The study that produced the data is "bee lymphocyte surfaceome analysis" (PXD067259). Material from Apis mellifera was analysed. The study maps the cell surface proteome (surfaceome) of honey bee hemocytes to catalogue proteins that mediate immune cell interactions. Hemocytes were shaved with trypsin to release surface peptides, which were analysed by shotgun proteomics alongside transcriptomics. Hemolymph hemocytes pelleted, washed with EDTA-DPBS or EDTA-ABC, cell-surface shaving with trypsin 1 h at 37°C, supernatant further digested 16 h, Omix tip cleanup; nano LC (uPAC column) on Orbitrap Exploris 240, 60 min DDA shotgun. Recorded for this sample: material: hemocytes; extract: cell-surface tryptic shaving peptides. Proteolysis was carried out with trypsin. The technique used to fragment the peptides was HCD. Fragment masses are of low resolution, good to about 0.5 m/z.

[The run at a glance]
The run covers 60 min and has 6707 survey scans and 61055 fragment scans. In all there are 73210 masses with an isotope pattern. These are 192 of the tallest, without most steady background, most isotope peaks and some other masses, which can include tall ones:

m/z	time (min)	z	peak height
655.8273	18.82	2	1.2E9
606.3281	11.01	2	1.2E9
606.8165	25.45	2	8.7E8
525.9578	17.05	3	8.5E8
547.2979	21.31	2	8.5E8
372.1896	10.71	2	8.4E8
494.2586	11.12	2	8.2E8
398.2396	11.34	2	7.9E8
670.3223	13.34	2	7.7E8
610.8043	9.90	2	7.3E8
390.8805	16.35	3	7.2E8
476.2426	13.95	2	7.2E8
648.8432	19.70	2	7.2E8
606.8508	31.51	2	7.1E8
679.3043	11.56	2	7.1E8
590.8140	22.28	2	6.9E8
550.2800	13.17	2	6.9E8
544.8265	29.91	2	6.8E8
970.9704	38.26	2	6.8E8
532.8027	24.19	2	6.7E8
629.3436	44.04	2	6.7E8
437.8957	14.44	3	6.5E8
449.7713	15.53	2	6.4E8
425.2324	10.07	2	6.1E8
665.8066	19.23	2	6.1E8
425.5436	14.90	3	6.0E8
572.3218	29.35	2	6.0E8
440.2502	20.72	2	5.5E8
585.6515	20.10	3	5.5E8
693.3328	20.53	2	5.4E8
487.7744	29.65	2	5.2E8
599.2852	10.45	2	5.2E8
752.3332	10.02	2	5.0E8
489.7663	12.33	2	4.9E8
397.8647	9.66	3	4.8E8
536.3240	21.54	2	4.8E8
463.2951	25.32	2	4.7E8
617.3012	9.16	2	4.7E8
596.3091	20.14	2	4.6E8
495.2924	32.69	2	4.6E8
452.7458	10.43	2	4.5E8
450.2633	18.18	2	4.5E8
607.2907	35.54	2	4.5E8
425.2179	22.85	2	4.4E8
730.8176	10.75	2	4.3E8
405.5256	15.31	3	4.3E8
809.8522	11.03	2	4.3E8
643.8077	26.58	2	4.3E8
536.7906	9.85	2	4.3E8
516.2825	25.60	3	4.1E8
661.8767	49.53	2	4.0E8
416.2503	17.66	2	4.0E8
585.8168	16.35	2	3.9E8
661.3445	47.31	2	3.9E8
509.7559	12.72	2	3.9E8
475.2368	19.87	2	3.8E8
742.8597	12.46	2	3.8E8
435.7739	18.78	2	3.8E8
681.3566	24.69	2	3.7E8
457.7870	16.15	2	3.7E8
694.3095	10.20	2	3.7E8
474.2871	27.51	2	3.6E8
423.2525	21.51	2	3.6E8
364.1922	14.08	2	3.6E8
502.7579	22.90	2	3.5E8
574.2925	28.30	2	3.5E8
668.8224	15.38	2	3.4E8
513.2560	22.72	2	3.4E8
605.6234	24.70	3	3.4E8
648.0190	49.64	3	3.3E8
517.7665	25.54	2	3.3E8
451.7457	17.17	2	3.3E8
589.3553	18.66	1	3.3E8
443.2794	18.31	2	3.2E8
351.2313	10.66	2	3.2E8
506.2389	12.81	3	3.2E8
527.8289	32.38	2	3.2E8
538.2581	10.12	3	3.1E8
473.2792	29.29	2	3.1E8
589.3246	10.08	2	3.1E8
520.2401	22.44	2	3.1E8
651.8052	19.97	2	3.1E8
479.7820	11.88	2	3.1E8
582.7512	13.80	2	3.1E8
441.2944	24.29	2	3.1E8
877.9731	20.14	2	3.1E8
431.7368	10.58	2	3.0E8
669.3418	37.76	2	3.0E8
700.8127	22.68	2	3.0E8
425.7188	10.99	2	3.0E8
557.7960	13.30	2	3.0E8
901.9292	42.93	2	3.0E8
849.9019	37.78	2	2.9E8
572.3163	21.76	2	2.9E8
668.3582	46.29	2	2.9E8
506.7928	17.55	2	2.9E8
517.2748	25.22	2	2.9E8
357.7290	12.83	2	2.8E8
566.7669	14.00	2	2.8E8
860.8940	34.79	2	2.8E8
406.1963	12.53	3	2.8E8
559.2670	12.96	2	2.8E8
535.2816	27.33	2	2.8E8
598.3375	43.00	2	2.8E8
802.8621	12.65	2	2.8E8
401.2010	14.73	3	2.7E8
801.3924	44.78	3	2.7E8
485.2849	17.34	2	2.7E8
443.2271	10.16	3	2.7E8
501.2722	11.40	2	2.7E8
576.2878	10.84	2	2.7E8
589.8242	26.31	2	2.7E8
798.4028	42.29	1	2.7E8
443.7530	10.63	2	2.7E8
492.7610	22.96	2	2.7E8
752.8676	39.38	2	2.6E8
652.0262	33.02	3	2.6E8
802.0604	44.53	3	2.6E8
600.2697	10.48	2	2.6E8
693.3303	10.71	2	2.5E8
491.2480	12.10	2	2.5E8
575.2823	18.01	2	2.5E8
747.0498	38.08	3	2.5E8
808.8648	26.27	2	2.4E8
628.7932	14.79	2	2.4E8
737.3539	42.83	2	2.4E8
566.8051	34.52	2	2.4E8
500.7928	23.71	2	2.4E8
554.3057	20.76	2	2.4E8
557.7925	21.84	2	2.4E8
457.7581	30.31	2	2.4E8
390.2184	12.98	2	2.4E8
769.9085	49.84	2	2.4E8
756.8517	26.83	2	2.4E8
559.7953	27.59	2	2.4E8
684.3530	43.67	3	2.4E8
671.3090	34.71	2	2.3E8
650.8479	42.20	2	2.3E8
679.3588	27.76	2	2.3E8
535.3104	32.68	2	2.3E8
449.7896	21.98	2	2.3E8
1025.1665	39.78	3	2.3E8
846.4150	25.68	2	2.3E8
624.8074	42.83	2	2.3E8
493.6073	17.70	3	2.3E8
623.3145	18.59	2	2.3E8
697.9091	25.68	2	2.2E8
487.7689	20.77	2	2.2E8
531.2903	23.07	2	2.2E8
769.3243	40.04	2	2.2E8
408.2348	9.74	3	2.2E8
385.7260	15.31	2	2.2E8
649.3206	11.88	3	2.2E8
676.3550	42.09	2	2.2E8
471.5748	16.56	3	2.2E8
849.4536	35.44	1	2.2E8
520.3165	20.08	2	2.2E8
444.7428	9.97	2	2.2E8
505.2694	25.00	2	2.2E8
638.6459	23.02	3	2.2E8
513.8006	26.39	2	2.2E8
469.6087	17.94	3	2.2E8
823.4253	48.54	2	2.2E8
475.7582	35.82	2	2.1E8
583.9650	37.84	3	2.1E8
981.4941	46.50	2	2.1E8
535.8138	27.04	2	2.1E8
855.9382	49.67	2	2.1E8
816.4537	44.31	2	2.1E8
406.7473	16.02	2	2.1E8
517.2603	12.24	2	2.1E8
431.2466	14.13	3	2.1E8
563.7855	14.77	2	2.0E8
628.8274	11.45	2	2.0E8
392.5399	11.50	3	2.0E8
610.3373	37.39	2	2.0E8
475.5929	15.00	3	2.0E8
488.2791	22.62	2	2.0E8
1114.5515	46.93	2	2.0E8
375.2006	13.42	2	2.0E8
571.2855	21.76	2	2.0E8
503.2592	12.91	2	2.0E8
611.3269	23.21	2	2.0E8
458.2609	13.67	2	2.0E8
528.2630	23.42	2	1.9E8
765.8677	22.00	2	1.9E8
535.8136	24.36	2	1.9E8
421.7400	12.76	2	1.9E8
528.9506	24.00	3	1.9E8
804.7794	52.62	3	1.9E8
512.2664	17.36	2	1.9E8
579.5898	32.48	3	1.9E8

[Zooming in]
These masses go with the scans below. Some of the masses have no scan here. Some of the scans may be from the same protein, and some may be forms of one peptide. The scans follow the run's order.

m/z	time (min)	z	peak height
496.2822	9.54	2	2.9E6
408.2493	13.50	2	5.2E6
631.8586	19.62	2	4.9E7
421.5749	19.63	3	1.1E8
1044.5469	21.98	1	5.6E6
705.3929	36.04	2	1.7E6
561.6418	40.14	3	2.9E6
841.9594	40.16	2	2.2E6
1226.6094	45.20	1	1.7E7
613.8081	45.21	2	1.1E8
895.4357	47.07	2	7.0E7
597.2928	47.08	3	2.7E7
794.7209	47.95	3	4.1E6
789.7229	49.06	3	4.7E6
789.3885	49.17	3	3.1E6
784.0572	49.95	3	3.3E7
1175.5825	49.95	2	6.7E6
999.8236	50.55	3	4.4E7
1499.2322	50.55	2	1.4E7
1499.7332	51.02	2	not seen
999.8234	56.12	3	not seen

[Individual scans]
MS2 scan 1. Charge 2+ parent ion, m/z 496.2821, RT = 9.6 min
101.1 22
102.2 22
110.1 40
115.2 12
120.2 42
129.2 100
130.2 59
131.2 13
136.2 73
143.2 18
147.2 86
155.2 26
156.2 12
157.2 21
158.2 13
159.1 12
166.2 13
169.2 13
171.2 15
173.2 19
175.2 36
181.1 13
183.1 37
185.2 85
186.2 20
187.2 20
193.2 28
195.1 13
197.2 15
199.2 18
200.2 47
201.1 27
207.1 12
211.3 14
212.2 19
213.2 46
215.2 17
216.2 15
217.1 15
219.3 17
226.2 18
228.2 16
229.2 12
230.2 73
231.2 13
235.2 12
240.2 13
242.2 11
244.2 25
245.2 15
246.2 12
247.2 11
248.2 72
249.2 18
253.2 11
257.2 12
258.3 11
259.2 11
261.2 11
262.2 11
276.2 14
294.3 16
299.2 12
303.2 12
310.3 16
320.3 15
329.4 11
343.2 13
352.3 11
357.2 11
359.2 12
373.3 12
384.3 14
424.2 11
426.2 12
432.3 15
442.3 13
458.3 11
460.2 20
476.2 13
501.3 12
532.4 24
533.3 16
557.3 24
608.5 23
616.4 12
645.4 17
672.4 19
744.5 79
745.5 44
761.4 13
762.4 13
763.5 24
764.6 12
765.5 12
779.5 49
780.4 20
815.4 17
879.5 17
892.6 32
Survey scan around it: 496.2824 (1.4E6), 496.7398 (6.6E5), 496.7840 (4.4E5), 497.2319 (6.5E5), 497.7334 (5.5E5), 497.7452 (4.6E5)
Top hit: VLYRPDTK (99%)
Protein: Hexamerin 70c (Hex70c, A0A8U1C2Y4)
Annotated peaks:
147.2	y1
248.2	y2
460.2	y4
616.4	y5
779.5	y6
892.6	y7
213.2	b2
532.4	b4
744.5	b6
129.2	y1-H2O
442.3	y4-H2O
761.4	y6-H2O
195.1	b2-H2O
185.2	a2
136.2	imm Y
745.5	b6 13C
780.4	y6 13C

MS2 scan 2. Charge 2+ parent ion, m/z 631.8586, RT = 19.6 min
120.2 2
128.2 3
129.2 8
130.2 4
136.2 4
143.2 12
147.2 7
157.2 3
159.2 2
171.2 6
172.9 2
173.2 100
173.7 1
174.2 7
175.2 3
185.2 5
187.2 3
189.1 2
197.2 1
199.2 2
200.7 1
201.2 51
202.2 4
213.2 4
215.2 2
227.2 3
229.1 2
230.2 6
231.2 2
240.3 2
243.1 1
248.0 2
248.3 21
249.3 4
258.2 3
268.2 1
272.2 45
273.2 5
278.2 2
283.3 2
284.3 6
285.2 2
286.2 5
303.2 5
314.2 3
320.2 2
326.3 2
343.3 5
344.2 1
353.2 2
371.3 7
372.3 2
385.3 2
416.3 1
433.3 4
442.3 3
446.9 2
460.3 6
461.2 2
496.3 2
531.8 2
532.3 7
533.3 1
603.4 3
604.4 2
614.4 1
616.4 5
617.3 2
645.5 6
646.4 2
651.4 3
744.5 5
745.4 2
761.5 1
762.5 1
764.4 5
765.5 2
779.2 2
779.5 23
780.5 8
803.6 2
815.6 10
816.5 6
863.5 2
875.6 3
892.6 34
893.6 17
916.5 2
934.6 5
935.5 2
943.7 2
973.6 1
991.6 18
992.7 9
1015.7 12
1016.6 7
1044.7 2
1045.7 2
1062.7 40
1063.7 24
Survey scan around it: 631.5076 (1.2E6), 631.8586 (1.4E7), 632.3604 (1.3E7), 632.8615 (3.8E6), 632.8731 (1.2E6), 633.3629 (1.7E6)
Against scan 1, the neutral mass is about 271.15 Da heavier. The peaks in common include that scan's y1, y2, y4, y5, y6 and y7. Moved by the same mass: scan 1's b4 to 803.6 (b7 here), b6 to 1015.7 (b9 here).
Top hit: SIAVLYRPDTK (99%)
Protein: Hexamerin 70c (Hex70c, A0A8U1C2Y4)
Annotated peaks:
147.2	y1
248.3	y2
460.3	y4
616.4	y5
779.5	y6
892.6	y7
991.6	y8
1062.7	y9
201.2	b2
272.2	b3
371.3	b4
803.6	b7
1015.7	b9
129.2	y1-H2O
230.2	y2-H2O
442.3	y4-H2O
875.6	y7-NH3
1044.7	y9-H2O
1045.7	y9-NH3
173.2	a2
343.3	a4
136.2	imm Y
372.3	b4 13C
461.2	y4 13C
617.3	y5 13C
780.5	y6 13C
893.6	y7 13C
992.7	y8 13C
1016.6	b9 13C
1063.7	y9 13C

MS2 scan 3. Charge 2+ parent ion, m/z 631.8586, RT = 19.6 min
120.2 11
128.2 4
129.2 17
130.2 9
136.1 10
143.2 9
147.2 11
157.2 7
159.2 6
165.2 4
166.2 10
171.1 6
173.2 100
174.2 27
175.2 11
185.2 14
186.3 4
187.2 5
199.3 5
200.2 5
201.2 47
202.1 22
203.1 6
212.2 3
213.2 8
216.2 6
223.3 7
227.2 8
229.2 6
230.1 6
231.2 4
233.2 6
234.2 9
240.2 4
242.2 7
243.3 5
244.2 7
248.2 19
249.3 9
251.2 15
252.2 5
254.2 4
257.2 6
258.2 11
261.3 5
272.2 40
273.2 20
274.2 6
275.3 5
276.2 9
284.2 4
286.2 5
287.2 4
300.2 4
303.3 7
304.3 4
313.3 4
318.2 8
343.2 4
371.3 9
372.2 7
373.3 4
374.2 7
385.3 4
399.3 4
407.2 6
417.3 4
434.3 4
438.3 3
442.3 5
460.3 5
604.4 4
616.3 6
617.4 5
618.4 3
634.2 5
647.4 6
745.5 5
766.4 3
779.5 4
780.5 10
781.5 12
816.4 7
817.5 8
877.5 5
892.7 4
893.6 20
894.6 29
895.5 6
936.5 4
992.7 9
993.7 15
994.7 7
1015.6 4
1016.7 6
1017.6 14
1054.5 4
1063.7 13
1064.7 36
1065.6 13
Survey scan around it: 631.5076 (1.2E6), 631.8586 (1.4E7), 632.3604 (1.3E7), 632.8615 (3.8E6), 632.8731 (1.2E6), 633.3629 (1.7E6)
Same precursor as scan 2 and at about the same time. Shared peaks include scan 2's b4, b9, y1, y2, y4, y5, y6 and y7.
Top hit: SIAVLYRPDTK (99%)
Protein: Hexamerin 70c (Hex70c, A0A8U1C2Y4)
Annotated peaks:
147.2	y1
248.2	y2
460.3	y4
616.3	y5
779.5	y6
892.7	y7
201.2	b2
272.2	b3
371.3	b4
647.4	b6
1015.6	b9
129.2	y1-H2O
254.2	b3-H2O
173.2	a2
244.2	a3
343.2	a4
136.1	imm Y

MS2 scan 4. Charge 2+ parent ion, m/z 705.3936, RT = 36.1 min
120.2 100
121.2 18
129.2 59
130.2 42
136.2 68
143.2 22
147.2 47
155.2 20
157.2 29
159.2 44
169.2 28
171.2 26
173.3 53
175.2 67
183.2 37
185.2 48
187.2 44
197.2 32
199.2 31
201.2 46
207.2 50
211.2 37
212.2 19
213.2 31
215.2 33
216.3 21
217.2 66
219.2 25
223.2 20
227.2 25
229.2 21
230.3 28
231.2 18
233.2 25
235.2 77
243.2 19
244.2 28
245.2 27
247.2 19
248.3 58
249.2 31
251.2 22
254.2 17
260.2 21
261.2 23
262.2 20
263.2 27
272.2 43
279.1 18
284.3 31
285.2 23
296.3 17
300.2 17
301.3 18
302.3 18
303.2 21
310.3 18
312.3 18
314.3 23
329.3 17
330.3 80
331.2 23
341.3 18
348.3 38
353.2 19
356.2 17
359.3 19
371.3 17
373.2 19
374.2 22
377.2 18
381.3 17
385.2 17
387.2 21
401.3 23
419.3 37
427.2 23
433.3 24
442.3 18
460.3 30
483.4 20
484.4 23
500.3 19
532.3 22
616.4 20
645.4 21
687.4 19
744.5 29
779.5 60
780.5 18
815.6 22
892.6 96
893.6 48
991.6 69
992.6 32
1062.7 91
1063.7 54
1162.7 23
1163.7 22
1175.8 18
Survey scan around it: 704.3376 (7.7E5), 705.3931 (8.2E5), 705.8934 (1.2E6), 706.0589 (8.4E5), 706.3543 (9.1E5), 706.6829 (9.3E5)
Compared with scan 2, the neutral mass is about 147.07 Da heavier. Shared peaks include scan 2's y1, y2, y4, y5, y6, y7, y8 and y9. Moved by the same mass: scan 2's b2 to 348.3 (b3 here), b3 to 419.3 (b4 here), b9 to 1162.7 (b10 here).
Top hit: FSIAVLYRPDTK (99%)
Protein: Hexamerin 70c (Hex70c, A0A8U1C2Y4)
Annotated peaks:
147.2	y1
248.3	y2
460.3	y4
616.4	y5
779.5	y6
892.6	y7
991.6	y8
1062.7	y9
1175.8	y10
235.2	b2
348.3	b3
419.3	b4
1162.7	b10
129.2	y1-H2O
230.3	y2-H2O
442.3	y4-H2O
217.2	b2-H2O
330.3	b3-H2O
401.3	b4-H2O
500.3	b5-H2O
207.2	a2
136.2	imm Y
780.5	y6 13C
893.6	y7 13C
992.6	y8 13C
1063.7	y9 13C

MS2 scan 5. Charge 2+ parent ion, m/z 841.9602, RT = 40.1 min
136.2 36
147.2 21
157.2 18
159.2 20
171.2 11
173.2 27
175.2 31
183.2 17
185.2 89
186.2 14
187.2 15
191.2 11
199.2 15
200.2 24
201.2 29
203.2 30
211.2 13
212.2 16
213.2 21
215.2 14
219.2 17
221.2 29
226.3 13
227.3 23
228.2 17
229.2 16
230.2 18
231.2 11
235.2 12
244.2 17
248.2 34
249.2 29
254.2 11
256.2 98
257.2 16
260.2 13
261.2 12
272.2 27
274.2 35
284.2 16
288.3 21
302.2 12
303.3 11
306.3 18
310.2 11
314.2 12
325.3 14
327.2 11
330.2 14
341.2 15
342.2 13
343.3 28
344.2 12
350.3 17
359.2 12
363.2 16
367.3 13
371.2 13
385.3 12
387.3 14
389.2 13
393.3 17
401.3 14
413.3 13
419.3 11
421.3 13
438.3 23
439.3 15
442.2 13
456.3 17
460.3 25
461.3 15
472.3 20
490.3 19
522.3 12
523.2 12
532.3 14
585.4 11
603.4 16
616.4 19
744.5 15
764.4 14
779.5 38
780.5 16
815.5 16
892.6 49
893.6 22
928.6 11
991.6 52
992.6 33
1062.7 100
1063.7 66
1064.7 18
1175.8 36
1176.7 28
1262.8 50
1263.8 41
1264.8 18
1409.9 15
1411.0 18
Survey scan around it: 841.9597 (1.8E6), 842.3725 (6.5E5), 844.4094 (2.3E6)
Against scan 4, this peptide measures about 273.13 Da heavier. The peaks in common include scan 4's y2, y4, y5, y6, y7, y8, y9 and y10.
Top hit: TTAFSIAVLYRPDTK (99%)
Protein: Hexamerin 70c (Hex70c, A0A8U1C2Y4)
Annotated peaks:
147.2	y1
248.2	y2
363.2	y3
460.3	y4
616.4	y5
779.5	y6
892.6	y7
991.6	y8
1062.7	y9
1175.8	y10
1262.8	y11
1409.9	y12
203.2	b2
274.2	b3
421.3	b4
230.2	y2-H2O
185.2	b2-H2O
256.2	b3-H2O
490.3	b5-H2O
603.4	b6-H2O
175.2	a2
393.3	a4
136.2	imm Y
780.5	y6 13C
893.6	y7 13C
992.6	y8 13C
1063.7	y9 13C
1176.7	y10 13C
1263.8	y11 13C

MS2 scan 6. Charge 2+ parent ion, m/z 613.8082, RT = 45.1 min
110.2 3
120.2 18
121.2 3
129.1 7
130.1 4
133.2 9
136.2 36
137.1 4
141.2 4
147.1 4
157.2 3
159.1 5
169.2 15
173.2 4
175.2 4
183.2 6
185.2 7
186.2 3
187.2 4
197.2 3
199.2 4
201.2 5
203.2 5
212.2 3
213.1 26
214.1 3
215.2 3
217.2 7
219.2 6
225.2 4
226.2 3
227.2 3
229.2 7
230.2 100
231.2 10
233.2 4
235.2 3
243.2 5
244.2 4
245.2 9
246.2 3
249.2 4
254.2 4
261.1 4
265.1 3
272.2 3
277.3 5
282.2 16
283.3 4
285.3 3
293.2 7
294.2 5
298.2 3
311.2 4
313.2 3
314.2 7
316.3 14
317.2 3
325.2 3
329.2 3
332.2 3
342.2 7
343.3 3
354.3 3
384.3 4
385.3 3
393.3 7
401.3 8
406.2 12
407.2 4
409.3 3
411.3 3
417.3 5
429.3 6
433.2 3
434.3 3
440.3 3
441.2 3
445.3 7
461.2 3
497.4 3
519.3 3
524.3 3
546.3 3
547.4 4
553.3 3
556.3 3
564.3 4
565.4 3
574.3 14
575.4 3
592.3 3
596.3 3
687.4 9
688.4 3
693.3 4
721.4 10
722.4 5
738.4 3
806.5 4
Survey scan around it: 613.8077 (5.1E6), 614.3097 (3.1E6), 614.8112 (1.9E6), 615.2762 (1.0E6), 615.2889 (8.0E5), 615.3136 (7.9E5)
Top hit: FPAIYEIYPN (99%)
Protein: Hexamerin 70c (Hex70c, A0A8U1C2Y4)
Annotated peaks:
133.2	y1
230.2	y2
393.3	y3
245.2	b2
316.3	b3
429.3	b4
592.3	b5
721.4	b6
212.2	y2-H2O
213.1	y2-NH3
298.2	b3-H2O
411.3	b4-H2O
574.3	b5-H2O
217.2	a2
401.3	a4
136.2	imm Y
575.4	b5-H2O 13C
722.4	b6 13C

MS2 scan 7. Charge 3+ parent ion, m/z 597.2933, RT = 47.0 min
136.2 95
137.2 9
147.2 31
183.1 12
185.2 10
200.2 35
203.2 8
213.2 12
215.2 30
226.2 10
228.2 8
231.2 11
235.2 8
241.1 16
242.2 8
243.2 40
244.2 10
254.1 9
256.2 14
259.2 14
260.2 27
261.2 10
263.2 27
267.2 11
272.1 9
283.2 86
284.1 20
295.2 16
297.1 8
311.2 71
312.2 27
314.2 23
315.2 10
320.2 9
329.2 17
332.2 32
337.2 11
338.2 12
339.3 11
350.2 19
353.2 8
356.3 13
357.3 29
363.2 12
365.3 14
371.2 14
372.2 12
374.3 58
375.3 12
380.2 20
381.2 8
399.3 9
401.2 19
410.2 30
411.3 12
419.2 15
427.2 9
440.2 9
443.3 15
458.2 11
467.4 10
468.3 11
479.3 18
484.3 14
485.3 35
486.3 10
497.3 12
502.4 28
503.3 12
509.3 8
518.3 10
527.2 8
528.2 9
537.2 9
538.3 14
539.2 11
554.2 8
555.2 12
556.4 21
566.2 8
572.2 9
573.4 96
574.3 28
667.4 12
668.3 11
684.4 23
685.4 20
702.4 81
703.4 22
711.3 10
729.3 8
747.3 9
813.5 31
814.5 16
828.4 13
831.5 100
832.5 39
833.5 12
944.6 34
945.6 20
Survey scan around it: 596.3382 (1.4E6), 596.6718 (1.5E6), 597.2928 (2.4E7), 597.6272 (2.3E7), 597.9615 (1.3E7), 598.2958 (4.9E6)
Top hit: YFFDSSVIEEAQNLK (99%)
Protein: Hexamerin 70c (Hex70c, A0A8U1C2Y4)
Annotated peaks:
147.2	y1
260.2	y2
374.3	y3
502.4	y4
573.4	y5
702.4	y6
831.5	y7
944.6	y8
311.2	b2
458.2	b3
747.3	b6
243.2	y2-NH3
356.3	y3-H2O
357.3	y3-NH3
485.3	y4-NH3
684.4	y6-H2O
440.2	b3-H2O
555.2	b4-H2O
729.3	b6-H2O
283.2	a2
136.2	imm Y
375.3	y3 13C
486.3	y4-NH3 13C
503.3	y4 13C
574.3	y5 13C
703.4	y6 13C
832.5	y7 13C
945.6	y8 13C

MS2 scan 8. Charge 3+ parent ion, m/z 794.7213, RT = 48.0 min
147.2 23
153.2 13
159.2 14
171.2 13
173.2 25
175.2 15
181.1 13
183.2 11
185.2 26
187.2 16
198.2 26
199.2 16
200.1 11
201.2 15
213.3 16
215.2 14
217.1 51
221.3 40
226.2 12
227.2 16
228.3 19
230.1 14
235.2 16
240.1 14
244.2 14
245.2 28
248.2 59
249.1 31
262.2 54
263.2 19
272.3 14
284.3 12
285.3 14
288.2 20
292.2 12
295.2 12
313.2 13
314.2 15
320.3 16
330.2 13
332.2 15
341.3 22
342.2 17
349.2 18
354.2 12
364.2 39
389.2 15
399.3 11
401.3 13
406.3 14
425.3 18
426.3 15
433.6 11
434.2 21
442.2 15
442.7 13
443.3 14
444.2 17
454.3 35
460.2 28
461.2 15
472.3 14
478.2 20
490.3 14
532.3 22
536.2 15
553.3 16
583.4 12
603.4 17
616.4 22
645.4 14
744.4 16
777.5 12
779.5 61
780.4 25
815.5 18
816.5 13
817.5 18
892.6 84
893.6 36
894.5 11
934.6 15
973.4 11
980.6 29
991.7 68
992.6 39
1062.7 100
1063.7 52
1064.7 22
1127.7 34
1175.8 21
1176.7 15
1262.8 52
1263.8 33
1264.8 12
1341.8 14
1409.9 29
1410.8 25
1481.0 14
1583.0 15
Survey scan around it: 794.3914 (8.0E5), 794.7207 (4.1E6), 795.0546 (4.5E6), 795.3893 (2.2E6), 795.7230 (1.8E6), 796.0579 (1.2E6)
Compared with scan 5, this peptide measures about 699.24 Da heavier. The peaks in common include that scan's y5, y6, y7, y8, y9, y10, y11 and y12. Shifted by that mass: scan 5's b3 to 973.4 (b9 here).
Top hit: M[+15.9949]NSGM[+15.9949]FTTAFSIAVLYRPDTK (99%)
Protein: Hexamerin 70c (Hex70c, A0A8U1C2Y4)
Annotated peaks:
147.2	y1
248.2	y2
460.2	y4
616.4	y5
779.5	y6
892.6	y7
991.7	y8
1062.7	y9
1175.8	y10
1262.8	y11
1409.9	y12
1481.0	y13
262.2	b2
349.2	b3
406.3	b4
553.3	b5
973.4	b9
244.2	b2-H2O
245.2	b2-NH3
332.2	b3-NH3
389.2	b4-NH3
536.2	b5-NH3
780.4	y6 13C
893.6	y7 13C
992.6	y8 13C
1063.7	y9 13C
1176.7	y10 13C
1263.8	y11 13C
1410.8	y12 13C

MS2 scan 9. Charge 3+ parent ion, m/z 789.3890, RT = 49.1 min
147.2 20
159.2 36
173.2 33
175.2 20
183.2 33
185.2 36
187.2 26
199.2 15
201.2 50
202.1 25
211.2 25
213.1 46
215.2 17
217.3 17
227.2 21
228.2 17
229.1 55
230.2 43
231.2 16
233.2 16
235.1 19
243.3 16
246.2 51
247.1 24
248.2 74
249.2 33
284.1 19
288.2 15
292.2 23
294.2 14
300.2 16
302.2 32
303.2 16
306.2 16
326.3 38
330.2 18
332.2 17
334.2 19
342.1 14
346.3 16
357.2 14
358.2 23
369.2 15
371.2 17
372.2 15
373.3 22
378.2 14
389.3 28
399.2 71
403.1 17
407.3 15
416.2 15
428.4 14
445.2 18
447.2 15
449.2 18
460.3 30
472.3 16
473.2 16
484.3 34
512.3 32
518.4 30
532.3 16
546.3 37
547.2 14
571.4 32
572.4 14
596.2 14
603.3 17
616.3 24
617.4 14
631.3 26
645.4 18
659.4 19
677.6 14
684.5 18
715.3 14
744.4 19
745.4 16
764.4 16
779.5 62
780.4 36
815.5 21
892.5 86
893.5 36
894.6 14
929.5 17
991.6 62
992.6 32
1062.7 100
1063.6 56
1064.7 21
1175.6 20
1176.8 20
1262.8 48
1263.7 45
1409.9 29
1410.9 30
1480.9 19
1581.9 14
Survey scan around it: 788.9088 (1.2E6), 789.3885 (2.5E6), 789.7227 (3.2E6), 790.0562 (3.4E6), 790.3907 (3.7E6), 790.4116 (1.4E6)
Against scan 8, the neutral mass is about 16.00 Da lighter. Shared peaks include that scan's y5, y6, y7, y8, y9, y11, y12 and y13. Shifted by that mass: that scan's b2 to 246.2.
Top hit: MNSGM[+15.9949]FTTAFSIAVLYRPDTK (99%)
Protein: Hexamerin 70c (Hex70c, A0A8U1C2Y4)
Annotated peaks:
147.2	y1
248.2	y2
460.3	y4
616.3	y5
779.5	y6
892.5	y7
991.6	y8
1062.7	y9
1262.8	y11
1409.9	y12
1480.9	y13
1581.9	y14
246.2	b2
596.2	b11++
229.1	b2-NH3
780.4	y6 13C
893.5	y7 13C
992.6	y8 13C
1063.6	y9 13C
1263.7	y11 13C
1410.9	y12 13C

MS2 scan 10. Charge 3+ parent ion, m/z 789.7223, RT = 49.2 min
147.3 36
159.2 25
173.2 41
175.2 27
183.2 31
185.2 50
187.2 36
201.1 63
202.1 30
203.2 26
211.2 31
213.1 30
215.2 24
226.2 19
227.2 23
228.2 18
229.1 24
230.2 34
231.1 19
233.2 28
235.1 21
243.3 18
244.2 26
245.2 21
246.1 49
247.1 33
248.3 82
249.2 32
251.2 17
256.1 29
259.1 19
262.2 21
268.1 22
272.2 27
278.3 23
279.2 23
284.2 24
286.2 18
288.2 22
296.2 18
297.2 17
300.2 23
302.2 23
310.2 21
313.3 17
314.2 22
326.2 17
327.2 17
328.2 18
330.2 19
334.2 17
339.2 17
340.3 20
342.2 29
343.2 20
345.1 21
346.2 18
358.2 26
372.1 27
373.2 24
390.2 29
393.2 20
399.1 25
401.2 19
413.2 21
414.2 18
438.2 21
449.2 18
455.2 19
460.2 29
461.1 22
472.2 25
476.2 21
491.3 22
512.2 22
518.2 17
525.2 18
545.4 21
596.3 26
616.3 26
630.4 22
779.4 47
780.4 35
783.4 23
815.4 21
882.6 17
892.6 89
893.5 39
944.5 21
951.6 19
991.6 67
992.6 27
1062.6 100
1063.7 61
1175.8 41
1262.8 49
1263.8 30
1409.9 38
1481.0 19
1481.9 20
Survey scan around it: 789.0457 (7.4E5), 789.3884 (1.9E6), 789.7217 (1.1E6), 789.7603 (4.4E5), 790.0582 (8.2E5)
Top hit: MNSGM[+15.9949]FTTAFSIAVLYRPDTK via the M+1 peak (95%)
Protein: Hexamerin 70c (Hex70c, A0A8U1C2Y4)
Annotated peaks:
147.3	y1
248.3	y2
460.2	y4
616.3	y5
779.4	y6
892.6	y7
991.6	y8
1062.6	y9
1175.8	y10
1262.8	y11
1409.9	y12
1481.0	y13
246.1	b2
390.2	b4
596.3	b11++
229.1	b2-NH3
893.5	y7 13C
992.6	y8 13C
1063.7	y9 13C
1263.8	y11 13C
1481.9	y13 13C

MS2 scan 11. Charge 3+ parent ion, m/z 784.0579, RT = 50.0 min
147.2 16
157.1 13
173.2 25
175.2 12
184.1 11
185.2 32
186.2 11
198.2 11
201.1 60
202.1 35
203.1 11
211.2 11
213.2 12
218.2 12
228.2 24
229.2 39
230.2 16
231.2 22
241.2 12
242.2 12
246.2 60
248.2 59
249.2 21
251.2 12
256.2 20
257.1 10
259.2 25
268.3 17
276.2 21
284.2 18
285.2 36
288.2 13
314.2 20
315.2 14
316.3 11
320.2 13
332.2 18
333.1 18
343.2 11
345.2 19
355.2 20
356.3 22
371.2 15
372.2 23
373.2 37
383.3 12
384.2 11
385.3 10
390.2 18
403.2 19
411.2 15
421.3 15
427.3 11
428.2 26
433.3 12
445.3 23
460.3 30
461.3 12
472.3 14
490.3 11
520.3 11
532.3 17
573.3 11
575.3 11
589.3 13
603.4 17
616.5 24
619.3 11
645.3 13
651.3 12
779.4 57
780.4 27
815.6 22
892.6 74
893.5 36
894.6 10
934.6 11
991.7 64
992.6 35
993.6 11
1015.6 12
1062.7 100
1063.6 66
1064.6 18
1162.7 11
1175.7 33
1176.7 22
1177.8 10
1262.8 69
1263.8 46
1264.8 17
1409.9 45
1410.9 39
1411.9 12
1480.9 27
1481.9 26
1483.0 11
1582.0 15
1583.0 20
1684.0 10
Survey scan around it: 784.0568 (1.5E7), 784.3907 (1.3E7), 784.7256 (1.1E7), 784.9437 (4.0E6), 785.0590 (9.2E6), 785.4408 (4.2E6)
Compared with scan 9, this peptide measures about 15.99 Da lighter. Shared peaks include scan 9's y6, y7, y8, y9, y11, y12, y13 and y14.
Top hit: MNSGMFTTAFSIAVLYRPDTK (99%)
Protein: Hexamerin 70c (Hex70c, A0A8U1C2Y4)
Annotated peaks:
147.2	y1
248.2	y2
460.3	y4
616.5	y5
779.4	y6
892.6	y7
991.7	y8
1062.7	y9
1175.7	y10
1262.8	y11
1409.9	y12
1480.9	y13
1582.0	y14
246.2	b2
390.2	b4
228.2	b2-H2O
229.2	b2-NH3
372.2	b4-H2O
373.2	b4-NH3
651.3	b6-NH3
218.2	a2
461.3	y4 13C
780.4	y6 13C
893.5	y7 13C
992.6	y8 13C
1063.6	y9 13C
1176.7	y10 13C
1263.8	y11 13C
1410.9	y12 13C
1481.9	y13 13C

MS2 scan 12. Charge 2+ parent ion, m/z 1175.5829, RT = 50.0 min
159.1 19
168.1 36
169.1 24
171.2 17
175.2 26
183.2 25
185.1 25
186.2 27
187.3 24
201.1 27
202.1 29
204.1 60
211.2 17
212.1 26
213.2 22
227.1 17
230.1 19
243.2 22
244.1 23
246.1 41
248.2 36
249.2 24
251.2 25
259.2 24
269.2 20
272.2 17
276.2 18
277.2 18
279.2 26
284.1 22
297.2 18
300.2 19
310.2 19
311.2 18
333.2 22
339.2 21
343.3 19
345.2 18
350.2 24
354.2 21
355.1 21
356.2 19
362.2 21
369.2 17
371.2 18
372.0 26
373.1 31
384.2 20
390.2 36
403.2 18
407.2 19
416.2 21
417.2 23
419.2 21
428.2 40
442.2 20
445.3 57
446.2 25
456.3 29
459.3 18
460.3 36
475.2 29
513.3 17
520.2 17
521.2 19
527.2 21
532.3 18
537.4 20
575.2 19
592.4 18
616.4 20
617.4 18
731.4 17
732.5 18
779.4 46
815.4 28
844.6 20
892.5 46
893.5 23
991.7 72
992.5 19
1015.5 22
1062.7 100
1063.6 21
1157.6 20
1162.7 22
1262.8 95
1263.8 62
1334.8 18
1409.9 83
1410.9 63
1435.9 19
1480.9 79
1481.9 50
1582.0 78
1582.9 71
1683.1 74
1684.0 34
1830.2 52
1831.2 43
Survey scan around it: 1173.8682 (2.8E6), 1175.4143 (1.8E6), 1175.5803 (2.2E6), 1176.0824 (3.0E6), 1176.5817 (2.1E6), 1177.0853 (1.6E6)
Same neutral mass as scan 11, at another charge and at about the same time. The peaks in common include scan 11's y6, y7, y8, y9, y11, y12, y13 and y14.
Top hit: MNSGMFTTAFSIAVLYRPDTK (99%)
Protein: Hexamerin 70c (Hex70c, A0A8U1C2Y4)
Annotated peaks:
248.2	y2
460.3	y4
616.4	y5
779.4	y6
892.5	y7
991.7	y8
1062.7	y9
1262.8	y11
1409.9	y12
1480.9	y13
1582.0	y14
1683.1	y15
1830.2	y16
246.1	b2
333.2	b3
390.2	b4
521.2	b5
373.1	b4-NH3
362.2	a4
893.5	y7 13C
992.5	y8 13C
1063.6	y9 13C
1263.8	y11 13C
1410.9	y12 13C
1481.9	y13 13C
1582.9	y14 13C
1684.0	y15 13C
1831.2	y16 13C

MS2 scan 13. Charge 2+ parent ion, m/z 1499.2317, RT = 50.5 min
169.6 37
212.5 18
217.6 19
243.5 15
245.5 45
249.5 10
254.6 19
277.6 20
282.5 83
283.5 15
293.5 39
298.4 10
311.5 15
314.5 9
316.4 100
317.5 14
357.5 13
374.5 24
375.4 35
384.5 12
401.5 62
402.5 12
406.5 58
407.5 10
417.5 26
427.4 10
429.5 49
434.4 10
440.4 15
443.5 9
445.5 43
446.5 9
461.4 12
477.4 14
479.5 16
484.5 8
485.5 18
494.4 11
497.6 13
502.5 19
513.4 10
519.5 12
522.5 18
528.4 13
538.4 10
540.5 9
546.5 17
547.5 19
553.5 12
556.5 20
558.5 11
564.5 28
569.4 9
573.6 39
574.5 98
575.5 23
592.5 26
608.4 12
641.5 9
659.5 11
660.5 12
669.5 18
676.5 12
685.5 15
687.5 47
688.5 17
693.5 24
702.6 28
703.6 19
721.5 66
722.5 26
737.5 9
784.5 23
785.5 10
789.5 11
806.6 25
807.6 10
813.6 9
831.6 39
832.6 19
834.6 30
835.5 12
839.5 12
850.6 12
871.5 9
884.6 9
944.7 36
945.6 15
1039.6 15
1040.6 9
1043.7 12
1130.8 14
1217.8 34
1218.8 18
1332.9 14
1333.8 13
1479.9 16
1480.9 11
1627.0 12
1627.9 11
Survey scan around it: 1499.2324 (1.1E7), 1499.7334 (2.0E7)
Against scan 7, the neutral mass is about 1207.59 Da heavier. The peaks in common include that scan's y3, y4, y5, y6, y7 and y8.
Top hit: FPAIYEIYPNYFFDSSVIEEAQNLK (99%)
Protein: Hexamerin 70c (Hex70c, A0A8U1C2Y4)
Annotated peaks:
374.5	y3
502.5	y4
573.6	y5
702.6	y6
831.6	y7
944.7	y8
1043.7	y9
1130.8	y10
1217.8	y11
1332.9	y12
1479.9	y13
1627.0	y14
316.4	b3
429.5	b4
592.5	b5
721.5	b6
834.6	b7
484.5	y4-H2O
485.5	y4-NH3
556.5	y5-NH3
685.5	y6-NH3
813.6	y7-H2O
574.5	b5-H2O
401.5	a4
564.5	a5
693.5	a6
806.6	a7
575.5	b5-H2O 13C
722.5	b6 13C
832.6	y7 13C
835.5	b7 13C
945.6	y8 13C
1218.8	y11 13C
1333.8	y12 13C
1480.9	y13 13C
1627.9	y14 13C

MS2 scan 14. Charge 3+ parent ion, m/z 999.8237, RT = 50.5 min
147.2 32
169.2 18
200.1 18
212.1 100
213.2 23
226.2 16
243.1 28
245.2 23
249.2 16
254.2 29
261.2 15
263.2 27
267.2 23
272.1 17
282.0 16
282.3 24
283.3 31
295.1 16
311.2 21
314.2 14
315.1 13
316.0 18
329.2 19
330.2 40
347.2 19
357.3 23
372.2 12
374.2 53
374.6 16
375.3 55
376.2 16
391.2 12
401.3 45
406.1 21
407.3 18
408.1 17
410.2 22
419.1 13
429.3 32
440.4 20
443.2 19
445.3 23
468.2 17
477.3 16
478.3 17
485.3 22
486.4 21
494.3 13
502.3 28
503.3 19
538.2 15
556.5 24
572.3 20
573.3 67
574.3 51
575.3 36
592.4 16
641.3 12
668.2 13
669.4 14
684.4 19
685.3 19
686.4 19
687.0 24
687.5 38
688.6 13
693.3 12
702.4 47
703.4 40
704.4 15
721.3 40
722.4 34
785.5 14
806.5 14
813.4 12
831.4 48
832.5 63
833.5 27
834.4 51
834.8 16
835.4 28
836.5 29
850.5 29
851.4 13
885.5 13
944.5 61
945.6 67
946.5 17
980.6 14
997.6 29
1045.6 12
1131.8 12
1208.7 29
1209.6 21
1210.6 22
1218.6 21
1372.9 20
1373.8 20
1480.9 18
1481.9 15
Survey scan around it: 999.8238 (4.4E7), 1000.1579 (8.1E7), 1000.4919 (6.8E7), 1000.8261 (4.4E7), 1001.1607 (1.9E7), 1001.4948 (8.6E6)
The same neutral mass as scan 13, at another charge and at about the same time. Shared peaks include that scan's b6, b7, y3, y4, y5, y6, y7 and y8.
Top hit: FPAIYEIYPNYFFDSSVIEEAQNLK (99%)
Protein: Hexamerin 70c (Hex70c, A0A8U1C2Y4)
Annotated peaks:
147.2	y1
374.2	y3
502.3	y4
573.3	y5
702.4	y6
831.4	y7
944.5	y8
245.2	b2
429.3	b4
592.4	b5
721.3	b6
834.4	b7
997.6	b8
1208.7	b10
357.3	y3-NH3
485.3	y4-NH3
684.4	y6-H2O
813.4	y7-H2O
806.5	a7
1209.6	b10 13C

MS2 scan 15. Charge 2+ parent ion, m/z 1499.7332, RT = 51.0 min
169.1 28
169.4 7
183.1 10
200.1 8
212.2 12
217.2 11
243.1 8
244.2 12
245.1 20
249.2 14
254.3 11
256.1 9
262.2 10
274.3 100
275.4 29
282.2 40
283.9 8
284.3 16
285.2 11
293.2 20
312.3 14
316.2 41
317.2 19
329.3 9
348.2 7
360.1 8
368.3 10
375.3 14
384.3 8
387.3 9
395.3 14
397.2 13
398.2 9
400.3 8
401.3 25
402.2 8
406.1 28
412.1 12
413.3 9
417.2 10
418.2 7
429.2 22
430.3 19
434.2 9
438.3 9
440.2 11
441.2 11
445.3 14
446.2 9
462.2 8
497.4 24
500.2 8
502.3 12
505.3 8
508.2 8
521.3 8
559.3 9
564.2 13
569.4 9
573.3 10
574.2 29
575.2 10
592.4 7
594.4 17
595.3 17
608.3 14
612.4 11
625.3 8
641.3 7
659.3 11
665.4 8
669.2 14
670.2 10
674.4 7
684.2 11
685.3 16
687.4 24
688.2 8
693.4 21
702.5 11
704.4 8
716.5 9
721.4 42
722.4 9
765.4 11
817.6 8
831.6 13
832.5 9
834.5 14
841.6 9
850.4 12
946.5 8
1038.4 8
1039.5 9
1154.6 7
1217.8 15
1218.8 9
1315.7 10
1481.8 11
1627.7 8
Top hit: FPAIYEIYPNYFFDSSVIEEAQNLK via the M+1 peak (90%)
Protein: Hexamerin 70c (Hex70c, A0A8U1C2Y4)
Annotated peaks:
502.3	y4
573.3	y5
702.5	y6
831.6	y7
1217.8	y11
245.1	b2
316.2	b3
429.2	b4
592.4	b5
721.4	b6
834.5	b7
243.1	y2-NH3
685.3	y6-NH3
1315.7	y12-NH3
574.2	b5-H2O
817.6	b7-NH3
217.2	a2
401.3	a4
693.4	a6
575.2	b5-H2O 13C
722.4	b6 13C
1218.8	y11 13C

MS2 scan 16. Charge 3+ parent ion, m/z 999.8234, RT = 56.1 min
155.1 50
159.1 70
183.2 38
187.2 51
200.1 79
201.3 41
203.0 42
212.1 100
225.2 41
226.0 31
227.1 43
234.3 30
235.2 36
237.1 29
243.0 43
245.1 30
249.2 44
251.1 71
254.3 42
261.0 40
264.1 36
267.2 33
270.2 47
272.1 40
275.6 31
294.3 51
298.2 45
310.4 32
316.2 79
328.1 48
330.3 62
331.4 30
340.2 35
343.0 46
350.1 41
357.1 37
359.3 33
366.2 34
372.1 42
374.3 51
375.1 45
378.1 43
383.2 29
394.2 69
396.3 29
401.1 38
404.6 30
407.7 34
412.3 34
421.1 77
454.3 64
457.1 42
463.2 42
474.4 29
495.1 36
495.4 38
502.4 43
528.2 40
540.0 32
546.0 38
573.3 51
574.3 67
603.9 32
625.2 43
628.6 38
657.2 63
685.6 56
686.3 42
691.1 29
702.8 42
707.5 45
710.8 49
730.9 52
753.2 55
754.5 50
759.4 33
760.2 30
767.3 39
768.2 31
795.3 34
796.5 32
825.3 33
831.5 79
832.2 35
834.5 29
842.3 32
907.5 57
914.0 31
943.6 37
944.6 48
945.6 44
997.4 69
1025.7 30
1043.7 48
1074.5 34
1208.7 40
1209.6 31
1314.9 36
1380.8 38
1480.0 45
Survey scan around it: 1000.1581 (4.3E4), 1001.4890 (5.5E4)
Same neutral mass as scan 13, in a different charge state, but 6 min later. The peaks in common include scan 13's b3, b7, y3, y4, y5, y7, y8 and y9.
Top hit: FPAIYEIYPNYFFDSSVIEEAQNLK (99%)
Protein: Hexamerin 70c (Hex70c, A0A8U1C2Y4)
Annotated peaks:
374.3	y3
502.4	y4
573.3	y5
831.5	y7
944.6	y8
1043.7	y9
245.1	b2
316.2	b3
834.5	b7
1208.7	b10
1025.7	y9-H2O
1209.6	b10 13C

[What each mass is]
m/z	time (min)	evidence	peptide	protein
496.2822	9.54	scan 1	VLYRPDTK	Hex70c
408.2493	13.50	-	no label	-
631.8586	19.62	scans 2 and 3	SIAVLYRPDTK	Hex70c
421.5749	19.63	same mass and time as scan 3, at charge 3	SIAVLYRPDTK	Hex70c
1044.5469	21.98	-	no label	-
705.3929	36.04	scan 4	FSIAVLYRPDTK	Hex70c
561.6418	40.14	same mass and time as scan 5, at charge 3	TTAFSIAVLYRPDTK	Hex70c
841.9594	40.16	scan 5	TTAFSIAVLYRPDTK	Hex70c
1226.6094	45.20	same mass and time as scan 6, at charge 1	FPAIYEIYPN	Hex70c
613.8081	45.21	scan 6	FPAIYEIYPN	Hex70c
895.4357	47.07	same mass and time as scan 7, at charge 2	YFFDSSVIEEAQNLK	Hex70c
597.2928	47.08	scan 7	YFFDSSVIEEAQNLK	Hex70c
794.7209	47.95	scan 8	M[+15.9949]NSGM[+15.9949]FTTAFSIAVLYRPDTK	Hex70c
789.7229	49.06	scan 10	MNSGM[+15.9949]FTTAFSIAVLYRPDTK via the M+1 peak	Hex70c
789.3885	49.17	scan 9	MNSGM[+15.9949]FTTAFSIAVLYRPDTK	Hex70c
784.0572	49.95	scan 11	MNSGMFTTAFSIAVLYRPDTK	Hex70c
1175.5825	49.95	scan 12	MNSGMFTTAFSIAVLYRPDTK	Hex70c
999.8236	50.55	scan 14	FPAIYEIYPNYFFDSSVIEEAQNLK	Hex70c
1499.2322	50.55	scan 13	FPAIYEIYPNYFFDSSVIEEAQNLK	Hex70c
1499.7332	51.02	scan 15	FPAIYEIYPNYFFDSSVIEEAQNLK via the M+1 peak	Hex70c
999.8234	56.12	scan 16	FPAIYEIYPNYFFDSSVIEEAQNLK	Hex70c

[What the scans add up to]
- Scans 1, 2, 3, 4, 5, 6, 7, 8, 9, 10, 11, 12, 13, 14, 15 and 16: 8 peptides of Hexamerin 70c (Hex70c, A0A8U1C2Y4). These scans cover residues 135-155 and 159-183 of its 686 residues.